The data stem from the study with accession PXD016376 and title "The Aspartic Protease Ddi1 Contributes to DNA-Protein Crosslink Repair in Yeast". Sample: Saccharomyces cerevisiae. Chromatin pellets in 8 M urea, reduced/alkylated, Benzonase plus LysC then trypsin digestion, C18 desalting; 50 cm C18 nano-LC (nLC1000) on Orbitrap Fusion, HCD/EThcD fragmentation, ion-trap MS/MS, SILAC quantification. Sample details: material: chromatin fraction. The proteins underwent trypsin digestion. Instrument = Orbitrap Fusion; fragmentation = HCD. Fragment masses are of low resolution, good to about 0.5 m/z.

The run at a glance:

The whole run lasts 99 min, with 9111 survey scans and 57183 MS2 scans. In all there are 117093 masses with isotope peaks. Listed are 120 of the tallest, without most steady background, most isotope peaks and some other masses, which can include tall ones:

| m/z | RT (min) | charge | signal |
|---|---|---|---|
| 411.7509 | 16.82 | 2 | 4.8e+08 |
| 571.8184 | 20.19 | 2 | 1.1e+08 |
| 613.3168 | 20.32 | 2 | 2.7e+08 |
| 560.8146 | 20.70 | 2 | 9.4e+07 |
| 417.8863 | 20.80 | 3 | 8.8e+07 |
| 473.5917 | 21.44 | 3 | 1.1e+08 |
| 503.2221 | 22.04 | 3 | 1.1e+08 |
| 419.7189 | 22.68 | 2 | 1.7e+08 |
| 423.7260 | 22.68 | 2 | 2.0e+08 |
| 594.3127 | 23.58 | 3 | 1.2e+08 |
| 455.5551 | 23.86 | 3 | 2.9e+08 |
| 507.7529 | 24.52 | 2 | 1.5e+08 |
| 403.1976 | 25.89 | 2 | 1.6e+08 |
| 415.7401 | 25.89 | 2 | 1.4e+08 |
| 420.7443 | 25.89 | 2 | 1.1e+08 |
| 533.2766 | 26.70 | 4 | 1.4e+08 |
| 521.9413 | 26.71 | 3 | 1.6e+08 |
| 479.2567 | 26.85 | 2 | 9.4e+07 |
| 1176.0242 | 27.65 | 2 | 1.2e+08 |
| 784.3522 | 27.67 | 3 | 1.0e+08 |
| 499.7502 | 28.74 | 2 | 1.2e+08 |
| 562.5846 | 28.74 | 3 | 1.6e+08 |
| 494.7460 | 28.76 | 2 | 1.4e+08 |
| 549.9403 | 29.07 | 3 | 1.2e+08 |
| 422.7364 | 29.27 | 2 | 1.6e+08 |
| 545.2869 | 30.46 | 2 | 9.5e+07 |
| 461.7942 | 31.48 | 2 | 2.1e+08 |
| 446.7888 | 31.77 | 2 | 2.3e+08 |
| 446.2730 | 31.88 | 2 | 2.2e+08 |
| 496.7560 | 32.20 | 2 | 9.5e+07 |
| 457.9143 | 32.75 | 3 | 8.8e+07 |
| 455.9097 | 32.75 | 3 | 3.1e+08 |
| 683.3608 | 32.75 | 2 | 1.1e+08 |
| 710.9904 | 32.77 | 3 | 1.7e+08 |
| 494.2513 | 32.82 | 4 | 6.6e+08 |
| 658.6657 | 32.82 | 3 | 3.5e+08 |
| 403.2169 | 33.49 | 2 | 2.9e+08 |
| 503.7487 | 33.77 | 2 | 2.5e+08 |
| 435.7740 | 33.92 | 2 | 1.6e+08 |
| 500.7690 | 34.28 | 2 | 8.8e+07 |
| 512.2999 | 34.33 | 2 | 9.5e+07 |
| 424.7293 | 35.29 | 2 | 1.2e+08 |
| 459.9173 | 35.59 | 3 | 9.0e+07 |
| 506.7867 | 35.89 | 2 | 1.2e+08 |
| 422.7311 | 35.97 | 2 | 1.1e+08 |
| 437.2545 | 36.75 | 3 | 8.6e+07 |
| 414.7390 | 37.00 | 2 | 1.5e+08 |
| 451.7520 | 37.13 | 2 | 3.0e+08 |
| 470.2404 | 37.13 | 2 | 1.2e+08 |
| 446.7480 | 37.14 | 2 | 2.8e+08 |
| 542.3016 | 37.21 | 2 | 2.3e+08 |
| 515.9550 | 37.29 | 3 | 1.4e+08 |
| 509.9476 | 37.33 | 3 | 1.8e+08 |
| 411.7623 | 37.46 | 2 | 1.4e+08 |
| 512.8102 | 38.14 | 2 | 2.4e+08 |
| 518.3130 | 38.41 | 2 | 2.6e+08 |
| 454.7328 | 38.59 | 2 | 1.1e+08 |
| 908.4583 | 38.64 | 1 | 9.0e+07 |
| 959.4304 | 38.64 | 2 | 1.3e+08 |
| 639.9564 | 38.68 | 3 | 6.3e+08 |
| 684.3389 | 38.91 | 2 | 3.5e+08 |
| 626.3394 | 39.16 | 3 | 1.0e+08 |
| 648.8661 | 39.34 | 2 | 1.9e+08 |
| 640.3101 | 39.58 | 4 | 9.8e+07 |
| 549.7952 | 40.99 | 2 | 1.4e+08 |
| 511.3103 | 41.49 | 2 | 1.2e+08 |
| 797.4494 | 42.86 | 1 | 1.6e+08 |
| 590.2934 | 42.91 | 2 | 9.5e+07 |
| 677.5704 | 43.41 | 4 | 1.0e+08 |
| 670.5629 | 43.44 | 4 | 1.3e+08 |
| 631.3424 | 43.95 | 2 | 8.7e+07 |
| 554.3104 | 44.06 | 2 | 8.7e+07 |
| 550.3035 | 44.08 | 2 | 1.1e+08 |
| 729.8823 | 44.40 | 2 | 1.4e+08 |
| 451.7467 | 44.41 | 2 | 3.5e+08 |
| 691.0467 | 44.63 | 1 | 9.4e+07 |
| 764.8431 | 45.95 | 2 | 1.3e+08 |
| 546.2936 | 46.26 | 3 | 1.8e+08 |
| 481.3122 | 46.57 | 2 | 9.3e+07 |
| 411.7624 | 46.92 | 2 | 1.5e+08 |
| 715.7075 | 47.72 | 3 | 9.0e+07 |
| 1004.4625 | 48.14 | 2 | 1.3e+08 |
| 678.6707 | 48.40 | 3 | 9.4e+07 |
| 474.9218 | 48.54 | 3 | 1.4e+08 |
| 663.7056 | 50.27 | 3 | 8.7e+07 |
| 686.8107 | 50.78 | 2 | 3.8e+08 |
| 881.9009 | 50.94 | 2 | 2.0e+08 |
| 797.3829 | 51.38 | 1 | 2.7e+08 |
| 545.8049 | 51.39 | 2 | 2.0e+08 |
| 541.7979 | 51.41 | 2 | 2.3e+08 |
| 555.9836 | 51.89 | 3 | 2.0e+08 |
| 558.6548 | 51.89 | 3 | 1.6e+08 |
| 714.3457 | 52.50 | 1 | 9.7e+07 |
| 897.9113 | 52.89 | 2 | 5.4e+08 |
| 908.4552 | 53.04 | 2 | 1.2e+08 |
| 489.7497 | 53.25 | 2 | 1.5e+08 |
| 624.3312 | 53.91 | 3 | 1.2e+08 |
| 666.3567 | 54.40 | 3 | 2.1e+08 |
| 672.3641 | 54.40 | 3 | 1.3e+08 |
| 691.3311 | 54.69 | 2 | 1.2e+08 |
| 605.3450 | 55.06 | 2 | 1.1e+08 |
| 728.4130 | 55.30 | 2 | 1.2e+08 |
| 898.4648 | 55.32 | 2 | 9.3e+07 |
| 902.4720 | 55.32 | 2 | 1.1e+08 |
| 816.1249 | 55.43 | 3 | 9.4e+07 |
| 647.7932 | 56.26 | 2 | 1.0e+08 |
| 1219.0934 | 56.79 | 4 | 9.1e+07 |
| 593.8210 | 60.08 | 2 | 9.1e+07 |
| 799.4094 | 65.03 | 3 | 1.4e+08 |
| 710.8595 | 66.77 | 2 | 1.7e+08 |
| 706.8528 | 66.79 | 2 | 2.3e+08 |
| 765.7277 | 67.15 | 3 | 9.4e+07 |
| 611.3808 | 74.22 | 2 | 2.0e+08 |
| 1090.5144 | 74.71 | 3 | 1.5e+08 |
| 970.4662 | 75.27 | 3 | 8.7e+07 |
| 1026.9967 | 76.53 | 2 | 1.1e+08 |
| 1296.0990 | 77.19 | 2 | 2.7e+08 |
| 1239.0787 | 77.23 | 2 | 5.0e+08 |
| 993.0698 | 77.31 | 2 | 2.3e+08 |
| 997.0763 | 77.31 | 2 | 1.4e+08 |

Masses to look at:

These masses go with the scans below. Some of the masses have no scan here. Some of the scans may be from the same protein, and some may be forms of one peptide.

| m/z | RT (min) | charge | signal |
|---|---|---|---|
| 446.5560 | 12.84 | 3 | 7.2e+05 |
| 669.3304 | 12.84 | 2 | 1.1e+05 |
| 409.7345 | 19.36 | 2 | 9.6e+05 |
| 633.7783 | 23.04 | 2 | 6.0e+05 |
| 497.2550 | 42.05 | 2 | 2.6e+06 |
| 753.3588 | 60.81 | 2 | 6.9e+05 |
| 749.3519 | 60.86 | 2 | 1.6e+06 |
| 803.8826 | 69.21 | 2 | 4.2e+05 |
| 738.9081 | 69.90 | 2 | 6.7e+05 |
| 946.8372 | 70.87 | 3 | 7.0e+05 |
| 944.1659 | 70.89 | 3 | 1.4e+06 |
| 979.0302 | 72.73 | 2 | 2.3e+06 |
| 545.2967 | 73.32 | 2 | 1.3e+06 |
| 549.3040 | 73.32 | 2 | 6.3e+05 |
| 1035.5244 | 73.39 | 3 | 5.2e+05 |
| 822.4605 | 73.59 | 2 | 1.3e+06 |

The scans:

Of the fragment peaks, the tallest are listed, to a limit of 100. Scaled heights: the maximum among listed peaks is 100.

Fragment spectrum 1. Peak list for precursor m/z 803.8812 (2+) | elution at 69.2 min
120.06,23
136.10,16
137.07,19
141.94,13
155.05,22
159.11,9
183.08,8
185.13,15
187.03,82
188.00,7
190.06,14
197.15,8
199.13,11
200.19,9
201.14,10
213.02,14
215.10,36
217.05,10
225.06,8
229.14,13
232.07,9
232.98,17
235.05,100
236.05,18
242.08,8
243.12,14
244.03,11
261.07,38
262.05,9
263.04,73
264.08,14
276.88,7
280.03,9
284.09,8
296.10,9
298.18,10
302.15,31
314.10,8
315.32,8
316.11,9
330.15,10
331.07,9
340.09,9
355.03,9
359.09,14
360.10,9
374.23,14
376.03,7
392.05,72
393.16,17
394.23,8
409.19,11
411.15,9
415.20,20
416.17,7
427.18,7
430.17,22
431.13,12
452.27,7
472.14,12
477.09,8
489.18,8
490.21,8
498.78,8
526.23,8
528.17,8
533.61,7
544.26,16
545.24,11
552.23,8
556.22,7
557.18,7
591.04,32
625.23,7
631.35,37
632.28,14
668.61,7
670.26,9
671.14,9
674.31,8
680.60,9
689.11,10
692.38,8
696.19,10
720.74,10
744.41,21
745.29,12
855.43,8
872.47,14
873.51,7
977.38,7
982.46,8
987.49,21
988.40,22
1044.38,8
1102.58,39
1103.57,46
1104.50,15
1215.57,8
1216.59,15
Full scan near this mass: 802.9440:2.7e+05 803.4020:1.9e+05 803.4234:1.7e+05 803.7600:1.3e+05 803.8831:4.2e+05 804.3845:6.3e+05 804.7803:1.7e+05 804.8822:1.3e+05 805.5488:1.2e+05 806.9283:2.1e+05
Suggested sequence: MMELDDQLSEIFK(+8.01), almost certain
Peak annotations:
imm F: 120.06
y1-H2O+: 137.07
y1+: 155.05
a2+: 235.05
b2+: 263.04
y2-H2O+: 284.09
y2+: 302.15
b3+: 392.05
b3+ iso1: 393.16
y3+: 415.20
y3+ iso1: 416.17
a4+: 477.09
y4-H2O+: 526.23
y4+: 544.26
y5+: 631.35
y5+ iso1: 632.28
y6+: 744.41
y6+ iso1: 745.29
y7-NH3+: 855.43
y7+: 872.47
y7+ iso1: 873.51
y8+: 987.49
y9+: 1102.58
y10+: 1215.57

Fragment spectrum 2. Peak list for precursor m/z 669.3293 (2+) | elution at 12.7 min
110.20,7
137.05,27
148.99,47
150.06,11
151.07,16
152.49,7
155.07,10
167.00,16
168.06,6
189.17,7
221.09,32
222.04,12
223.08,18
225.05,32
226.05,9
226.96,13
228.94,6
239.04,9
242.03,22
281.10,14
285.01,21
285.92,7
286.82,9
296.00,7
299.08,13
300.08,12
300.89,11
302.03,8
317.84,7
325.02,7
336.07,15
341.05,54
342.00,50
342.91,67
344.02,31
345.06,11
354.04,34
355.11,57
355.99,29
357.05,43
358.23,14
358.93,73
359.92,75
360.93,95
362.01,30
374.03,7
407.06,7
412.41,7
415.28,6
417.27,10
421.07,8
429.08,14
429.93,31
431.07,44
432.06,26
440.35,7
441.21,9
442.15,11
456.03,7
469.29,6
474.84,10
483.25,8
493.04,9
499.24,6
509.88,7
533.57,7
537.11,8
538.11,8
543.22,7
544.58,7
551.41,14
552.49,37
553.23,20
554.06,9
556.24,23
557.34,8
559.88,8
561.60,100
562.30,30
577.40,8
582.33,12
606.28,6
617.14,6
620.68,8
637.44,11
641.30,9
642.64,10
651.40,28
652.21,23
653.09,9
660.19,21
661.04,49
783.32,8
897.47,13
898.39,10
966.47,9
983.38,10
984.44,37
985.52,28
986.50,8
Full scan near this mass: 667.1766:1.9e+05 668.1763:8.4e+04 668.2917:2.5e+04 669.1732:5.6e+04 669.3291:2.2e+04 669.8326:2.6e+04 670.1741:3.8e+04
Suggested sequence: SEHSNNLGGSLSK(+8.01), almost certain
Peak annotations:
y1-H2O+: 137.05
y1+: 155.07
a2+: 189.17
y2+: 242.03
b3-H2O+: 336.07
b3+: 354.04
y3+: 355.11
b4+: 441.21
y4+: 442.15
y5+: 499.24
b5-H2O+: 537.11
y6+: 556.24
y6+ iso1: 557.34
y11++: 561.60
parent-H2O++: 660.19
y8+: 783.32
y9+: 897.47
y9+ iso1: 898.39
y10-H2O+ or b10-NH3+: 966.47
b10+: 983.38
y10+: 984.44
y10+ iso1: 985.52

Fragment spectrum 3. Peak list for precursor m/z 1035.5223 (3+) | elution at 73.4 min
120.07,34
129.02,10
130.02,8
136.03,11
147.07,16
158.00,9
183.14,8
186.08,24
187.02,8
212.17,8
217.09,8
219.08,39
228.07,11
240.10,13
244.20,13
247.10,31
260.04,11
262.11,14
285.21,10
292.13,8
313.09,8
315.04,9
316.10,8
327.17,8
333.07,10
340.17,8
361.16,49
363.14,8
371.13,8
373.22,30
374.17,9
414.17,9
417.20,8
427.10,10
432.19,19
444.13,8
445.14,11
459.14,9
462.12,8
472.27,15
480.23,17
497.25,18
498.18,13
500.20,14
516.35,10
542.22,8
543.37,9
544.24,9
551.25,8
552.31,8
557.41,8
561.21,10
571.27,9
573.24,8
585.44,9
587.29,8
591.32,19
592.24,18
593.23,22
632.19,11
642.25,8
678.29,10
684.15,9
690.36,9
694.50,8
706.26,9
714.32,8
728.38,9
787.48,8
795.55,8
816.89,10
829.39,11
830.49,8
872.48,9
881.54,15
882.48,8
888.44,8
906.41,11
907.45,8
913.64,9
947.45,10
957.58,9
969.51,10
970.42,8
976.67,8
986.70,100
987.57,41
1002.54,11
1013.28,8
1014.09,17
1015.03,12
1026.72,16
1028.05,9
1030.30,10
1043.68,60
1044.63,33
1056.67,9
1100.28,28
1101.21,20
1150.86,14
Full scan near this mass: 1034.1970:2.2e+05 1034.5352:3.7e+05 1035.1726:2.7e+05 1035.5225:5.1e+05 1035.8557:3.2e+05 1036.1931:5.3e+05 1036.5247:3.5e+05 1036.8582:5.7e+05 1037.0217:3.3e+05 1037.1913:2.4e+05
Suggested sequence: VFNAEEDTLNPLEC(+57.02)MGVEVKDELVIIK, almost certain
Peak annotations:
imm F: 120.07
y1-H2O+: 129.02
y1+: 147.07
a2+: 219.08
b2+: 247.10
y2+: 260.04
b3+: 361.16
y3+: 373.22
y3+ iso1: 374.17
b4-H2O+: 414.17
b4+: 432.19
y4+: 472.27
b5+: 561.21
y5+: 585.44
b6+: 690.36
y6+: 714.32
y14++ or b14++: 816.89
y7+: 829.39
y15++: 881.54
b8+: 906.41
b8+ iso1: 907.45
y8+: 957.58
y17++: 986.70
y18++: 1043.68
y9+: 1056.67
y19++: 1100.28
y20++: 1150.86

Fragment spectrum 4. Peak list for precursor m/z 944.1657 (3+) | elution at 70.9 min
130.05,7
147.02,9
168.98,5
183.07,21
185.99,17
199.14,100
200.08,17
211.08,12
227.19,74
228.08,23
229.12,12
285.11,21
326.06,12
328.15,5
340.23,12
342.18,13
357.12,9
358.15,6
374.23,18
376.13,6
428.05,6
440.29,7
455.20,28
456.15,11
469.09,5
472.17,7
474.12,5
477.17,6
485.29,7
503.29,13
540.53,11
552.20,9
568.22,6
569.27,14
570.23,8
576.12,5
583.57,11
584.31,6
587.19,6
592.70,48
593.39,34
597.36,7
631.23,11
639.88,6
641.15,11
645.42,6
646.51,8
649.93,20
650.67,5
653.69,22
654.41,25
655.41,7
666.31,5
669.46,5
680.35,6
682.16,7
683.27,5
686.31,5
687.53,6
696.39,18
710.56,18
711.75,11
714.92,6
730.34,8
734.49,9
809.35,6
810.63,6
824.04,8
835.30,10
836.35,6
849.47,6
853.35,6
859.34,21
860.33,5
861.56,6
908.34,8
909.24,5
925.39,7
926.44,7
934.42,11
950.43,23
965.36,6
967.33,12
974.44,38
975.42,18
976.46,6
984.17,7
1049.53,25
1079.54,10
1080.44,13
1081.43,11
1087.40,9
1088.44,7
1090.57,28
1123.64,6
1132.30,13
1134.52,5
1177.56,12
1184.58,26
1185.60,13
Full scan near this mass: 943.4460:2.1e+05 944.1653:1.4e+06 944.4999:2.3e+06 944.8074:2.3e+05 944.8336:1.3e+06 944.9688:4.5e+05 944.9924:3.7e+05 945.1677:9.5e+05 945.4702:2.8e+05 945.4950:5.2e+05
Suggested sequence: LILDIENSHVGDLINPLDENLENIK, almost certain
Peak annotations:
y1-NH3+: 130.05
y1+: 147.02
a2+: 199.14
b2+: 227.19
b3+: 340.23
y3+: 374.23
b4+: 455.20
b4+ iso1: 456.15
y4-H2O+: 485.29
y4+: 503.29
y10++: 592.70
y11++: 649.93
b12++: 653.69
b13++: 710.56
y6+: 730.34
b15++: 824.04
y7+: 859.34
y7+ iso1: 860.33
y17++: 967.33
y8+: 974.44
y8+ iso1: 975.42
y9+: 1087.40
y9+ iso1: 1088.44
y20++: 1132.30
b10+: 1134.52
y10+: 1184.58
y10+ iso1: 1185.60

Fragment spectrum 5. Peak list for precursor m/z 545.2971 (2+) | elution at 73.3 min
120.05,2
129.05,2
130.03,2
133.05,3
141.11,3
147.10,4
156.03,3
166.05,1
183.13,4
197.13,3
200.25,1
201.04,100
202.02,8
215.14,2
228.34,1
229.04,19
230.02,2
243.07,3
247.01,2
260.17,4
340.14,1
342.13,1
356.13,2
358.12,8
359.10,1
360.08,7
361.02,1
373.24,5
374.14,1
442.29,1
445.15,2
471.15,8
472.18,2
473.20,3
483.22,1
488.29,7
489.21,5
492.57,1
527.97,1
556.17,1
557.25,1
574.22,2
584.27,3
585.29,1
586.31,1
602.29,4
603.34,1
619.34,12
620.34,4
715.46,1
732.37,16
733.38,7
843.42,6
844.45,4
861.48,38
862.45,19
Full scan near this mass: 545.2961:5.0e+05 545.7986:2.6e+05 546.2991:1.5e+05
Suggested sequence: DIELMDLLK, almost certain
Peak annotations:
y1-NH3+: 130.03
y1+: 147.10
a2+: 201.04
b2+: 229.04
y2-NH3+: 243.07
y2+: 260.17
y3-NH3+: 356.13
b3+: 358.12
b3+ iso1: 359.10
y3+: 373.24
y3+ iso1: 374.14
b4+: 471.15
b4+ iso1: 472.18
y4+: 488.29
b5-H2O+: 584.27
b5-H2O+ iso1: 585.29
y5+: 619.34
y5+ iso1: 620.34
y6+: 732.37
y6+ iso1: 733.38
y7-H2O+: 843.42
y7+: 861.48
y7+ iso1: 862.45

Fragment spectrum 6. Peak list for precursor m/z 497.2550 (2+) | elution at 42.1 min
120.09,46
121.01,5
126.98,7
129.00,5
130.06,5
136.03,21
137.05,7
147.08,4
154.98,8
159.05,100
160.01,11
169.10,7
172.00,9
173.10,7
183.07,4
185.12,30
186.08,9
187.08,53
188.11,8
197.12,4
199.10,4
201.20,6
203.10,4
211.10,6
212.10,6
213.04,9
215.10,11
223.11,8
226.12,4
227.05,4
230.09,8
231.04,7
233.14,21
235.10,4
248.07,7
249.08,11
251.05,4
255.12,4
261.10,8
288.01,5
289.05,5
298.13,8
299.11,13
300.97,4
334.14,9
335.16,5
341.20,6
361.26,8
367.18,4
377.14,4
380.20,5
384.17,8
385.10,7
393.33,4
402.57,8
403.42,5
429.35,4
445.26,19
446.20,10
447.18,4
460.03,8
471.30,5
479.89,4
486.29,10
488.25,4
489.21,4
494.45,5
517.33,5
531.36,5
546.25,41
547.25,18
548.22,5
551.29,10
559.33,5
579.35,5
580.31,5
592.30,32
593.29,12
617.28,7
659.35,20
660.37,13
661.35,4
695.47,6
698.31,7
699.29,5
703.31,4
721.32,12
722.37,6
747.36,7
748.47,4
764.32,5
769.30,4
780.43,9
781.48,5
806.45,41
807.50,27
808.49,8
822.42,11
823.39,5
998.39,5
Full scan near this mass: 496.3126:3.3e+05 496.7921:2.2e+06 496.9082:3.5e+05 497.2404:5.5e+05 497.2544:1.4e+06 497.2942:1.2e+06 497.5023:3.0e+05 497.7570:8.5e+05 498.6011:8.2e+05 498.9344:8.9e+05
Suggested sequence: GNTEFFIR(+10.01), almost certain
Peak annotations:
imm F: 120.09
b2-NH3+: 154.98
b2+: 172.00
y1+: 185.12
b3-H2O+: 255.12
y2+: 298.13
b4-H2O+: 384.17
y3+: 445.26
y4+: 592.30
y4+ iso1: 593.29
y5+: 721.32
y5+ iso1: 722.37
y6+: 822.42
y6+ iso1: 823.39

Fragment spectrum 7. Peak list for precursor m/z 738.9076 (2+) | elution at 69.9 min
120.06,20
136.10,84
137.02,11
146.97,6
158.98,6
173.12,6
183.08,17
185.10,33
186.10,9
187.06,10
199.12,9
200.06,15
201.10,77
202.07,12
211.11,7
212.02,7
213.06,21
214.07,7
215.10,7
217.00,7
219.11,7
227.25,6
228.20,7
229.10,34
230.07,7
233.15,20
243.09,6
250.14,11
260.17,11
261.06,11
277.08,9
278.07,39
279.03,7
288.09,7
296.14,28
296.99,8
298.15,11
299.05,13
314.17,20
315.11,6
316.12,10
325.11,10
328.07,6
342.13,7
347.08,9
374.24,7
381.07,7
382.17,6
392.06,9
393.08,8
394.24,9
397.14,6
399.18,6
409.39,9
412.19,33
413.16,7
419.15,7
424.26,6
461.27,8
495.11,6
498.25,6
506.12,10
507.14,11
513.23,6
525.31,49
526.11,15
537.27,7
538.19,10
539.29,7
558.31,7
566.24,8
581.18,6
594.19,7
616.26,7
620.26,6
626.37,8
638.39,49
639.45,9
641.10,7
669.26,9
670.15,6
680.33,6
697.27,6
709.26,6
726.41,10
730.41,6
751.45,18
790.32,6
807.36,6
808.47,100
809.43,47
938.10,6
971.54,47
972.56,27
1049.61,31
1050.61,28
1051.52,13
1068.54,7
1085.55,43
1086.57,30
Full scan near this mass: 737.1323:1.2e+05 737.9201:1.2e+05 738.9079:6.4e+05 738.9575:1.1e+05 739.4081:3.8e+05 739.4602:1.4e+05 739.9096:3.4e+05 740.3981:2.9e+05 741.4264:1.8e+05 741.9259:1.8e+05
Suggested sequence: DIYNYGLIILNR(+10.01), almost certain
Peak annotations:
imm Y: 136.10
y1+: 185.10
a2+: 201.10
b2-H2O+: 211.11
b2+: 229.10
y2+: 299.05
b3-H2O+: 374.24
b3+: 392.06
y3-H2O+: 394.24
y3+: 412.19
y3+ iso1: 413.16
b4+: 506.12
y4+: 525.31
y4+ iso1: 526.11
y5+: 638.39
y5+ iso1: 639.45
b5+: 669.26
b6-NH3+: 709.26
b6+: 726.41
y6+: 751.45
y7+: 808.47
y7+ iso1: 809.43
y8+: 971.54
y8+ iso1: 972.56
y9-NH3+: 1068.54
y9+: 1085.55
y9+ iso1: 1086.57

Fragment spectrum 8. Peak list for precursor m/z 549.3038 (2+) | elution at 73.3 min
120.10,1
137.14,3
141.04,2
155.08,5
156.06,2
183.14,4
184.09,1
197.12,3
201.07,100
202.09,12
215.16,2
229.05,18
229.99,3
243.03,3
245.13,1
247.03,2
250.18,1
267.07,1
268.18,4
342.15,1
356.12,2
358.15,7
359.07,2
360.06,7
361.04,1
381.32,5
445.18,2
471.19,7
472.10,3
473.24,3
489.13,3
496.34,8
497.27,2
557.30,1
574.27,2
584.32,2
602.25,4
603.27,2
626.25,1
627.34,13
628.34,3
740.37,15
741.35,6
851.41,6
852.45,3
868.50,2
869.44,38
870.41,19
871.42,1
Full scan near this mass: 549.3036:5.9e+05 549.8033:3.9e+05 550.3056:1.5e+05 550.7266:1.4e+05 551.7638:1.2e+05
Against scan 5, this peptide measures about 8.01 Da heavier. The peaks in common include scan 5's b2+, b3+ and b4+. Moved by the same mass: that scan's y1+ to 155.08, y2+ to 268.18, y3+ to 381.32, y4+ to 496.34, y5+ to 627.34.
Suggested sequence: DIELMDLLK(+8.01), almost certain
Peak annotations:
y1-H2O+: 137.14
y1+: 155.08
a2+: 201.07
b2+: 229.05
y2-H2O+: 250.18
y2+: 268.18
b3+: 358.15
b3+ iso1: 359.07
y3+: 381.32
b4+: 471.19
b4+ iso1: 472.10
y4+: 496.34
y4+ iso1: 497.27
a5+: 574.27
b5-H2O+: 584.32
b5+: 602.25
y5+: 627.34
y5+ iso1: 628.34
y6+: 740.37
y6+ iso1: 741.35
y7-H2O+: 851.41
y7+: 869.44
y7+ iso1: 870.41

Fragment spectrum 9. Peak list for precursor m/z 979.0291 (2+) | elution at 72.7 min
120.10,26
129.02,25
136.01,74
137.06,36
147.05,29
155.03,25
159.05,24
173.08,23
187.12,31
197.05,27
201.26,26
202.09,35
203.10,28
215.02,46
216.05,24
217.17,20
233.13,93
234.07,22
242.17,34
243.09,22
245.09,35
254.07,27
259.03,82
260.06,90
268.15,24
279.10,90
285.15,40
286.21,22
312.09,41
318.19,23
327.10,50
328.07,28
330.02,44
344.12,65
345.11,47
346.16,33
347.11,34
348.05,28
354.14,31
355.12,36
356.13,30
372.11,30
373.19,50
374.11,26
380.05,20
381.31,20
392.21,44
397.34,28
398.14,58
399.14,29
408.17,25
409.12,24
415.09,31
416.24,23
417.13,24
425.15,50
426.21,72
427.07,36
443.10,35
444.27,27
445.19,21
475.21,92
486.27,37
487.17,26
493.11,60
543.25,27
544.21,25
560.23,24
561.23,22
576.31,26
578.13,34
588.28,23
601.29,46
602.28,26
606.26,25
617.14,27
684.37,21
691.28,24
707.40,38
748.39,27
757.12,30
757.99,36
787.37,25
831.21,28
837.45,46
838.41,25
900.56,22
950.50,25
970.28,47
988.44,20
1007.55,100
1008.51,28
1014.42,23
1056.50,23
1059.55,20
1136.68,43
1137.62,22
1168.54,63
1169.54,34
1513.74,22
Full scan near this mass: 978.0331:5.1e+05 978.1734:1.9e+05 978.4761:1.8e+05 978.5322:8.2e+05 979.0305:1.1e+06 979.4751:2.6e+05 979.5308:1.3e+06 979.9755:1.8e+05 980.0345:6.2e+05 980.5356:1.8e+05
Suggested sequence: YDLTLTNEGLSTYLLLK, almost certain
Peak annotations:
y1-H2O+: 129.02
y1+: 147.05
y2-H2O+: 242.17
y2+: 260.06
b2+: 279.10
y3-H2O+: 355.12
y3+: 373.19
b3+: 392.21
b4-H2O+: 475.21
y4+: 486.27
b4+: 493.11
b5-H2O+: 588.28
b5+: 606.26
b6+: 707.40
y7+: 837.45
y7+ iso1: 838.41
y8+ or b8+: 950.50
parent-H2O++: 970.28
y9+: 1007.55
y9+ iso1: 1008.51
y10+: 1136.68
y10+ iso1: 1137.62

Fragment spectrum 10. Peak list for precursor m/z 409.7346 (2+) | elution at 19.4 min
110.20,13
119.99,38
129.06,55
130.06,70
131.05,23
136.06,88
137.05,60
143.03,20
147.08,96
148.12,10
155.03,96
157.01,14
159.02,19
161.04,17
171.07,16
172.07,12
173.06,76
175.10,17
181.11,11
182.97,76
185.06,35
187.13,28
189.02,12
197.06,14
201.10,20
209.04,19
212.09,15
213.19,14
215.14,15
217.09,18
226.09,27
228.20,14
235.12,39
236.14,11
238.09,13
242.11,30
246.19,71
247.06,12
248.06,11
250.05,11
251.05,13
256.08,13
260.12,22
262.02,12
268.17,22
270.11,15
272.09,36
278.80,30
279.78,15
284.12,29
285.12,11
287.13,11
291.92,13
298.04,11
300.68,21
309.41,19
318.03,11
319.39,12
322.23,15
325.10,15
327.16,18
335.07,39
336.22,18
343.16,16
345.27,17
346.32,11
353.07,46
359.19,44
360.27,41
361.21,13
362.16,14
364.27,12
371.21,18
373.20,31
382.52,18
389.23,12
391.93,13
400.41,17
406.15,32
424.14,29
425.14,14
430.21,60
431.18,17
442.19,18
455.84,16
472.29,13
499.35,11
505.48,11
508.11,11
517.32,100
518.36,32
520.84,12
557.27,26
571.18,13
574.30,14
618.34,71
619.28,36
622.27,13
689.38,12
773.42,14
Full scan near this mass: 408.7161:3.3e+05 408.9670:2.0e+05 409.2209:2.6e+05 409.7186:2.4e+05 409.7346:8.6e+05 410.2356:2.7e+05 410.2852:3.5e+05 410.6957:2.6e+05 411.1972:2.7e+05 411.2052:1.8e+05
Suggested sequence: EATSALVK, almost certain
Peak annotations:
y1-H2O+: 129.06
y1+: 147.08
a2+: 173.06
b2+: 201.10
y2+: 246.19
b3-H2O+: 284.12
y3+: 359.19
b4+: 389.23
y4+: 430.21
y4+ iso1: 431.18
b5-H2O+: 442.19
y5+: 517.32
y5+ iso1: 518.36
y6+: 618.34
y6+ iso1: 619.28
y7+: 689.38

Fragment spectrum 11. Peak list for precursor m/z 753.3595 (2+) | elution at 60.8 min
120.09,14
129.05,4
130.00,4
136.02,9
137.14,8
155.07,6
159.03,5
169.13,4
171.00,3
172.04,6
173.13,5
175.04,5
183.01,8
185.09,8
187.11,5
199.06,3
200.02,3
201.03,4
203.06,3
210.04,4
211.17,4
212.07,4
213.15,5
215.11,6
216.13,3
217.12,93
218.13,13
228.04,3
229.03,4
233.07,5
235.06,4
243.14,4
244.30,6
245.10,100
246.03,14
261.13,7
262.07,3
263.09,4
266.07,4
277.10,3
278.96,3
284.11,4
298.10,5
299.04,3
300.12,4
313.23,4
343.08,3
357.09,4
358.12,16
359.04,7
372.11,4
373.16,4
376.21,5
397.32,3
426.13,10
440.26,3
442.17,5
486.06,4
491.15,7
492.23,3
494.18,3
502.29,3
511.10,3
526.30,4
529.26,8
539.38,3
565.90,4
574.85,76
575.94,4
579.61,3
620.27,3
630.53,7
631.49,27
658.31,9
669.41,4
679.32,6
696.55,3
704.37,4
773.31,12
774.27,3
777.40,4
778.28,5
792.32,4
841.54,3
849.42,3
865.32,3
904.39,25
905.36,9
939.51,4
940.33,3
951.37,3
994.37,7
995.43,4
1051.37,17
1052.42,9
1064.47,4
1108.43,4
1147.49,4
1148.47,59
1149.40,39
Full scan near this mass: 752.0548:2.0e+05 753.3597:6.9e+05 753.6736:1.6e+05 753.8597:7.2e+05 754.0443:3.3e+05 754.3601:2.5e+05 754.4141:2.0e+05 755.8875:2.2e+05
Suggested sequence: MLLPFMDESSAEK(+8.01), almost certain
Peak annotations:
imm F: 120.09
y1+: 155.07
a2+: 217.12
b2+: 245.10
y2+: 284.11
b3+: 358.12
y4+: 442.17
y5+: 529.26
y10++: 574.85
y11++: 631.49
y6+: 658.31
y7+: 773.31
y7+ iso1: 774.27
y8+: 904.39
y8+ iso1: 905.36
y9+: 1051.37
y9+ iso1: 1052.42
b9+: 1064.47
y10+: 1148.47
y10+ iso1: 1149.40

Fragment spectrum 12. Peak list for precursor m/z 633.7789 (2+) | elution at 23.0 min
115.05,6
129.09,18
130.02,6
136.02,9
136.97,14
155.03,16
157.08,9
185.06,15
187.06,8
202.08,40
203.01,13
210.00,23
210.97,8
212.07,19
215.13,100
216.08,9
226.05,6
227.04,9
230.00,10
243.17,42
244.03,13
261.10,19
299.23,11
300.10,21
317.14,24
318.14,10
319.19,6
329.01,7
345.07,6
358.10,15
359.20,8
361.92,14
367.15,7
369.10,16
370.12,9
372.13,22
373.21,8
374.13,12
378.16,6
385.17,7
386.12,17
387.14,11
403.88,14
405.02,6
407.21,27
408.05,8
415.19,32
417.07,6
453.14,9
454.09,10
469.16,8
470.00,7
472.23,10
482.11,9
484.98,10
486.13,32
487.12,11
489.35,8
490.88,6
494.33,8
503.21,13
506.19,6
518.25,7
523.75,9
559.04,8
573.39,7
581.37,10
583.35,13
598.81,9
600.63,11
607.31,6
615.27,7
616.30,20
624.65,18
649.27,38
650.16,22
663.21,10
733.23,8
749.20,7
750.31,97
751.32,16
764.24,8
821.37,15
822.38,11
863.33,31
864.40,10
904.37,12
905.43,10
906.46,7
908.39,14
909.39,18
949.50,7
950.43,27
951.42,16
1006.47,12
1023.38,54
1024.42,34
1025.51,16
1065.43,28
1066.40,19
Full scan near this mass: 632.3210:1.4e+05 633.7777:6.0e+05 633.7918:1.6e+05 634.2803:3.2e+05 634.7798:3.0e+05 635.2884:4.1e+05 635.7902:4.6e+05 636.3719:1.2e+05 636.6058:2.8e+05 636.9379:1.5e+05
Suggested sequence: SNDSLTYNC(+57.02)GK(+8.01), almost certain
Peak annotations:
imm Y: 136.02
y1+: 155.03
b2-NH3+: 185.06
b2+: 202.08
y2+: 212.07
b3-NH3+: 300.10
b3+: 317.14
y3+: 372.13
y3+ iso1: 373.21
b4-H2O+: 386.12
y4-NH3+: 469.16
y4+: 486.13
y4+ iso1: 487.12
parent-H2O++: 624.65
y5+: 649.27
y6-NH3+: 733.23
y6+: 750.31
y6+ iso1: 751.32
b7-NH3+: 764.24
y7+: 863.33
y7+ iso1: 864.40
y8+: 950.43
y8+ iso1: 951.42
y9+: 1065.43
y9+ iso1: 1066.40

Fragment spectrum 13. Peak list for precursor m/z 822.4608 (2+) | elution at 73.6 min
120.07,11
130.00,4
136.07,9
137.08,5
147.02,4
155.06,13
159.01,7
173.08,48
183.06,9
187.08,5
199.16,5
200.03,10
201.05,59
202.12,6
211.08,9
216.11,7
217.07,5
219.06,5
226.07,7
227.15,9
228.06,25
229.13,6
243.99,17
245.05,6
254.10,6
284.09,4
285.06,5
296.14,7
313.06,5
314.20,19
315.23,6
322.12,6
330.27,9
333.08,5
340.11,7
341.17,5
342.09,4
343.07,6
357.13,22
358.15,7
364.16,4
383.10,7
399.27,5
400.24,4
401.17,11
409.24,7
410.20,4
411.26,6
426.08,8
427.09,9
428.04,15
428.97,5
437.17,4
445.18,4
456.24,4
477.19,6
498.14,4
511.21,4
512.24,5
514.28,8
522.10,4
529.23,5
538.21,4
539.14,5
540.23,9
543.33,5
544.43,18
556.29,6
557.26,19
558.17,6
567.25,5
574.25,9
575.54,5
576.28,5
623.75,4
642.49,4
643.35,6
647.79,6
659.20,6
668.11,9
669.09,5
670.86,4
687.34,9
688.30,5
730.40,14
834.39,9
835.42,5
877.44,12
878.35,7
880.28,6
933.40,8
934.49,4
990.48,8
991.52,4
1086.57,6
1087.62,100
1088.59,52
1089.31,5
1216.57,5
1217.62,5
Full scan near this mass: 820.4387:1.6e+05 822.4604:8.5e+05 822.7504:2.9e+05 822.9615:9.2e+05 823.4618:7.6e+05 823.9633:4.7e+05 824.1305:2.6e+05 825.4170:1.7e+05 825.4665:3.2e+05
Suggested sequence: SLLNEPLFSEIFVK(+8.01), almost certain
Peak annotations:
imm F: 120.07
y1+: 155.06
a2+: 173.08
b2-H2O+: 183.06
b2+: 201.05
y2+: 254.10
b3-H2O+: 296.14
b3+: 314.20
y3+: 401.17
b4-NH3+: 411.26
y4+: 514.28
a5+: 529.23
b5-H2O+: 539.14
b5-NH3+: 540.23
y9++: 544.43
b5+: 557.26
b5+ iso1: 558.17
y5+: 643.35
y6+: 730.40
y7+: 877.44
y7+ iso1: 878.35
y8+: 990.48
y8+ iso1: 991.52
y9+: 1087.62
y9+ iso1: 1088.59
y10+: 1216.57
y10+ iso1: 1217.62

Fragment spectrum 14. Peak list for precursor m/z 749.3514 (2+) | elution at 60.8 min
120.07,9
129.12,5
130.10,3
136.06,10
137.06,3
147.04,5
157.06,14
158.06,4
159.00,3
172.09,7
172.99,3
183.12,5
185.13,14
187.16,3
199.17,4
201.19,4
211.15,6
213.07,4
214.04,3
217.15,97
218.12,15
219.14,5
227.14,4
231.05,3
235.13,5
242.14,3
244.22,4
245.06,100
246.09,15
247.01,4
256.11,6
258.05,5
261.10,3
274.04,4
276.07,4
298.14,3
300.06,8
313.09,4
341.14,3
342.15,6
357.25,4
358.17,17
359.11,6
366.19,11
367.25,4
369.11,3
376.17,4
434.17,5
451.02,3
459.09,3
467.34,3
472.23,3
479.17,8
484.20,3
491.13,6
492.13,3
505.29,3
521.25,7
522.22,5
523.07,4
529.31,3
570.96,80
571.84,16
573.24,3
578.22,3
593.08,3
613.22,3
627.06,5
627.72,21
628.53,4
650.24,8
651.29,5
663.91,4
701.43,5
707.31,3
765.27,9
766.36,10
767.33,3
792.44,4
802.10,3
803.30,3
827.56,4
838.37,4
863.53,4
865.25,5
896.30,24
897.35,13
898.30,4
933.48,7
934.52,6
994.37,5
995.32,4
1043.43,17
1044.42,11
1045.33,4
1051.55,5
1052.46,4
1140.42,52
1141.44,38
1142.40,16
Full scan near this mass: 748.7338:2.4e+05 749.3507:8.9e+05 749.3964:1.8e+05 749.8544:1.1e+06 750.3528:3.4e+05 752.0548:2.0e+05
Compared with scan 11, the neutral mass is about 8.02 Da lighter. The peaks in common include scan 11's b2+ and b3+. Shifted by that mass: that scan's y1+ to 147.04, y2+ to 276.07, y4+ to 434.17, y5+ to 521.25, y6+ to 650.24.
Suggested sequence: MLLPFMDESSAEK, almost certain
Peak annotations:
imm F: 120.07
y1+: 147.04
a2+: 217.15
b2-H2O+: 227.14
b2+: 245.06
y2-H2O+: 258.05
y2+: 276.07
b3+: 358.17
b3+ iso1: 359.11
y4+: 434.17
y5+: 521.25
y10++: 570.96
y11++: 627.72
y6+: 650.24
y7+: 765.27
y8+: 896.30
y8+ iso1: 897.35
y9+: 1043.43
y9+ iso1: 1044.42
y10+: 1140.42
y10+ iso1: 1141.44

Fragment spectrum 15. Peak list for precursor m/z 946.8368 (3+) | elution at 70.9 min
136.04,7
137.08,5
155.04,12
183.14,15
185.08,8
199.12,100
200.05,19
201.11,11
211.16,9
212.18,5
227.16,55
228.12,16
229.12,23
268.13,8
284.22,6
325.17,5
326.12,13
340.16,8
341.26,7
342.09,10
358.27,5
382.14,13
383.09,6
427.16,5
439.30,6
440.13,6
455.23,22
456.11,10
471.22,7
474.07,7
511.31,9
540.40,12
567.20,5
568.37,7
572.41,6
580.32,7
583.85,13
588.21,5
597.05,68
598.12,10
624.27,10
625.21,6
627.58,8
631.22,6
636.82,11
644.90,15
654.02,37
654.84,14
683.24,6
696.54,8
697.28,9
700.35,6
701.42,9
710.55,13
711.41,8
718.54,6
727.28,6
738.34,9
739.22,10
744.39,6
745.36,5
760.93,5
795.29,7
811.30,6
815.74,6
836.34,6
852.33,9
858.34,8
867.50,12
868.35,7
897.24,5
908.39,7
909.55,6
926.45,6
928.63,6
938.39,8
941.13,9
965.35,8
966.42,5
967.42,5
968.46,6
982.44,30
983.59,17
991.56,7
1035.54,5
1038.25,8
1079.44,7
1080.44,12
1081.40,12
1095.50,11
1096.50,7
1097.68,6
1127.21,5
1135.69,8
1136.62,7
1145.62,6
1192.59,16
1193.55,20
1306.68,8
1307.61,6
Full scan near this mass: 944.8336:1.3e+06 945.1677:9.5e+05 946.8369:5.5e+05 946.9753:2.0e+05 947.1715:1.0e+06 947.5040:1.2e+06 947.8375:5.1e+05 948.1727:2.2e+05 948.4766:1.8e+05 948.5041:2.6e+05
Against scan 4, this peptide measures about 8.01 Da heavier. The peaks in common include scan 4's b2+, b3+, b4+ and b12++. Shifted by that mass: scan 4's y1+ to 155.04, y3+ to 382.14, y4+ to 511.31, y6+ to 738.34, y7+ to 867.50.
Suggested sequence: LILDIENSHVGDLINPLDENLENIK(+8.01), almost certain
Peak annotations:
y1+: 155.04
a2+: 199.12
b2+: 227.16
y2+: 268.13
b3+: 340.16
y3+: 382.14
b4+: 455.23
y4+: 511.31
b5+: 568.37
y10++: 597.05
y5+: 624.27
b12++: 654.02
b6+: 697.28
b13-H2O++ or y12-H2O++: 701.42
y12++ or b13++: 710.55
y6+: 738.34
y7+: 867.50
y7+ iso1: 868.35
parent-H2O+++: 941.13
y8-NH3+: 965.35
y8-NH3+ iso1: 966.42
y8+: 982.44
y8+ iso1: 983.59
b9+: 1035.54
y9+: 1095.50
y9+ iso1: 1096.50
y10+: 1192.59

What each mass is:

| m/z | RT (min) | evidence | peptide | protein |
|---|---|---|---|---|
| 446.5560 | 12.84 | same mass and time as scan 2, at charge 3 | SEHSNNLGGSLSK(+8.01) | POL5 |
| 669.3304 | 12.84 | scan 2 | SEHSNNLGGSLSK(+8.01) | POL5 |
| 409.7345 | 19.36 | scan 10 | EATSALVK | POL5 |
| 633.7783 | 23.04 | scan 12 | SNDSLTYNC(+57.02)GK(+8.01) | DCP1 |
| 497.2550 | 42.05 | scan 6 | GNTEFFIR(+10.01) | POL5 |
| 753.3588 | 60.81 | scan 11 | MLLPFMDESSAEK(+8.01) | POL5 |
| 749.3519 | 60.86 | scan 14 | MLLPFMDESSAEK | POL5 |
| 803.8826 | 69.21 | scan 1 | MMELDDQLSEIFK(+8.01) | POL5 |
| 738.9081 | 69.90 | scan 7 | DIYNYGLIILNR(+10.01) | DCP1 |
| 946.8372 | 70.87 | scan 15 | LILDIENSHVGDLINPLDENLENIK(+8.01) | POL5 |
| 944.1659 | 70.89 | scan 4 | LILDIENSHVGDLINPLDENLENIK | POL5 |
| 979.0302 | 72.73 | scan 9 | YDLTLTNEGLSTYLLLK | POL5 |
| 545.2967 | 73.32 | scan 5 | DIELMDLLK | POL5 |
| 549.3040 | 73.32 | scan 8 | DIELMDLLK(+8.01) | POL5 |
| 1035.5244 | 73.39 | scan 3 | VFNAEEDTLNPLEC(+57.02)MGVEVKDELVIIK | DCP1 |
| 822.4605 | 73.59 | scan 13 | SLLNEPLFSEIFVK(+8.01) | POL5 |

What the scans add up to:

- Scans 1, 2, 4, 5, 6, 8, 9, 10, 11, 13, 14 and 15: 9 peptides of rDNA transcriptional regulator POL5 (POL5, P39985). These scans cover residues 133-146, 151-158, 187-199, 207-223, 563-587, 758-765, 806-818, 871-883 and 929-937 of its 1022 residues.
- Scans 3, 7 and 12: 3 peptides of mRNA-decapping enzyme subunit 1 (DCP1, Q12517). These scans cover residues 120-130, 136-147 and 168-194 of its 231 residues.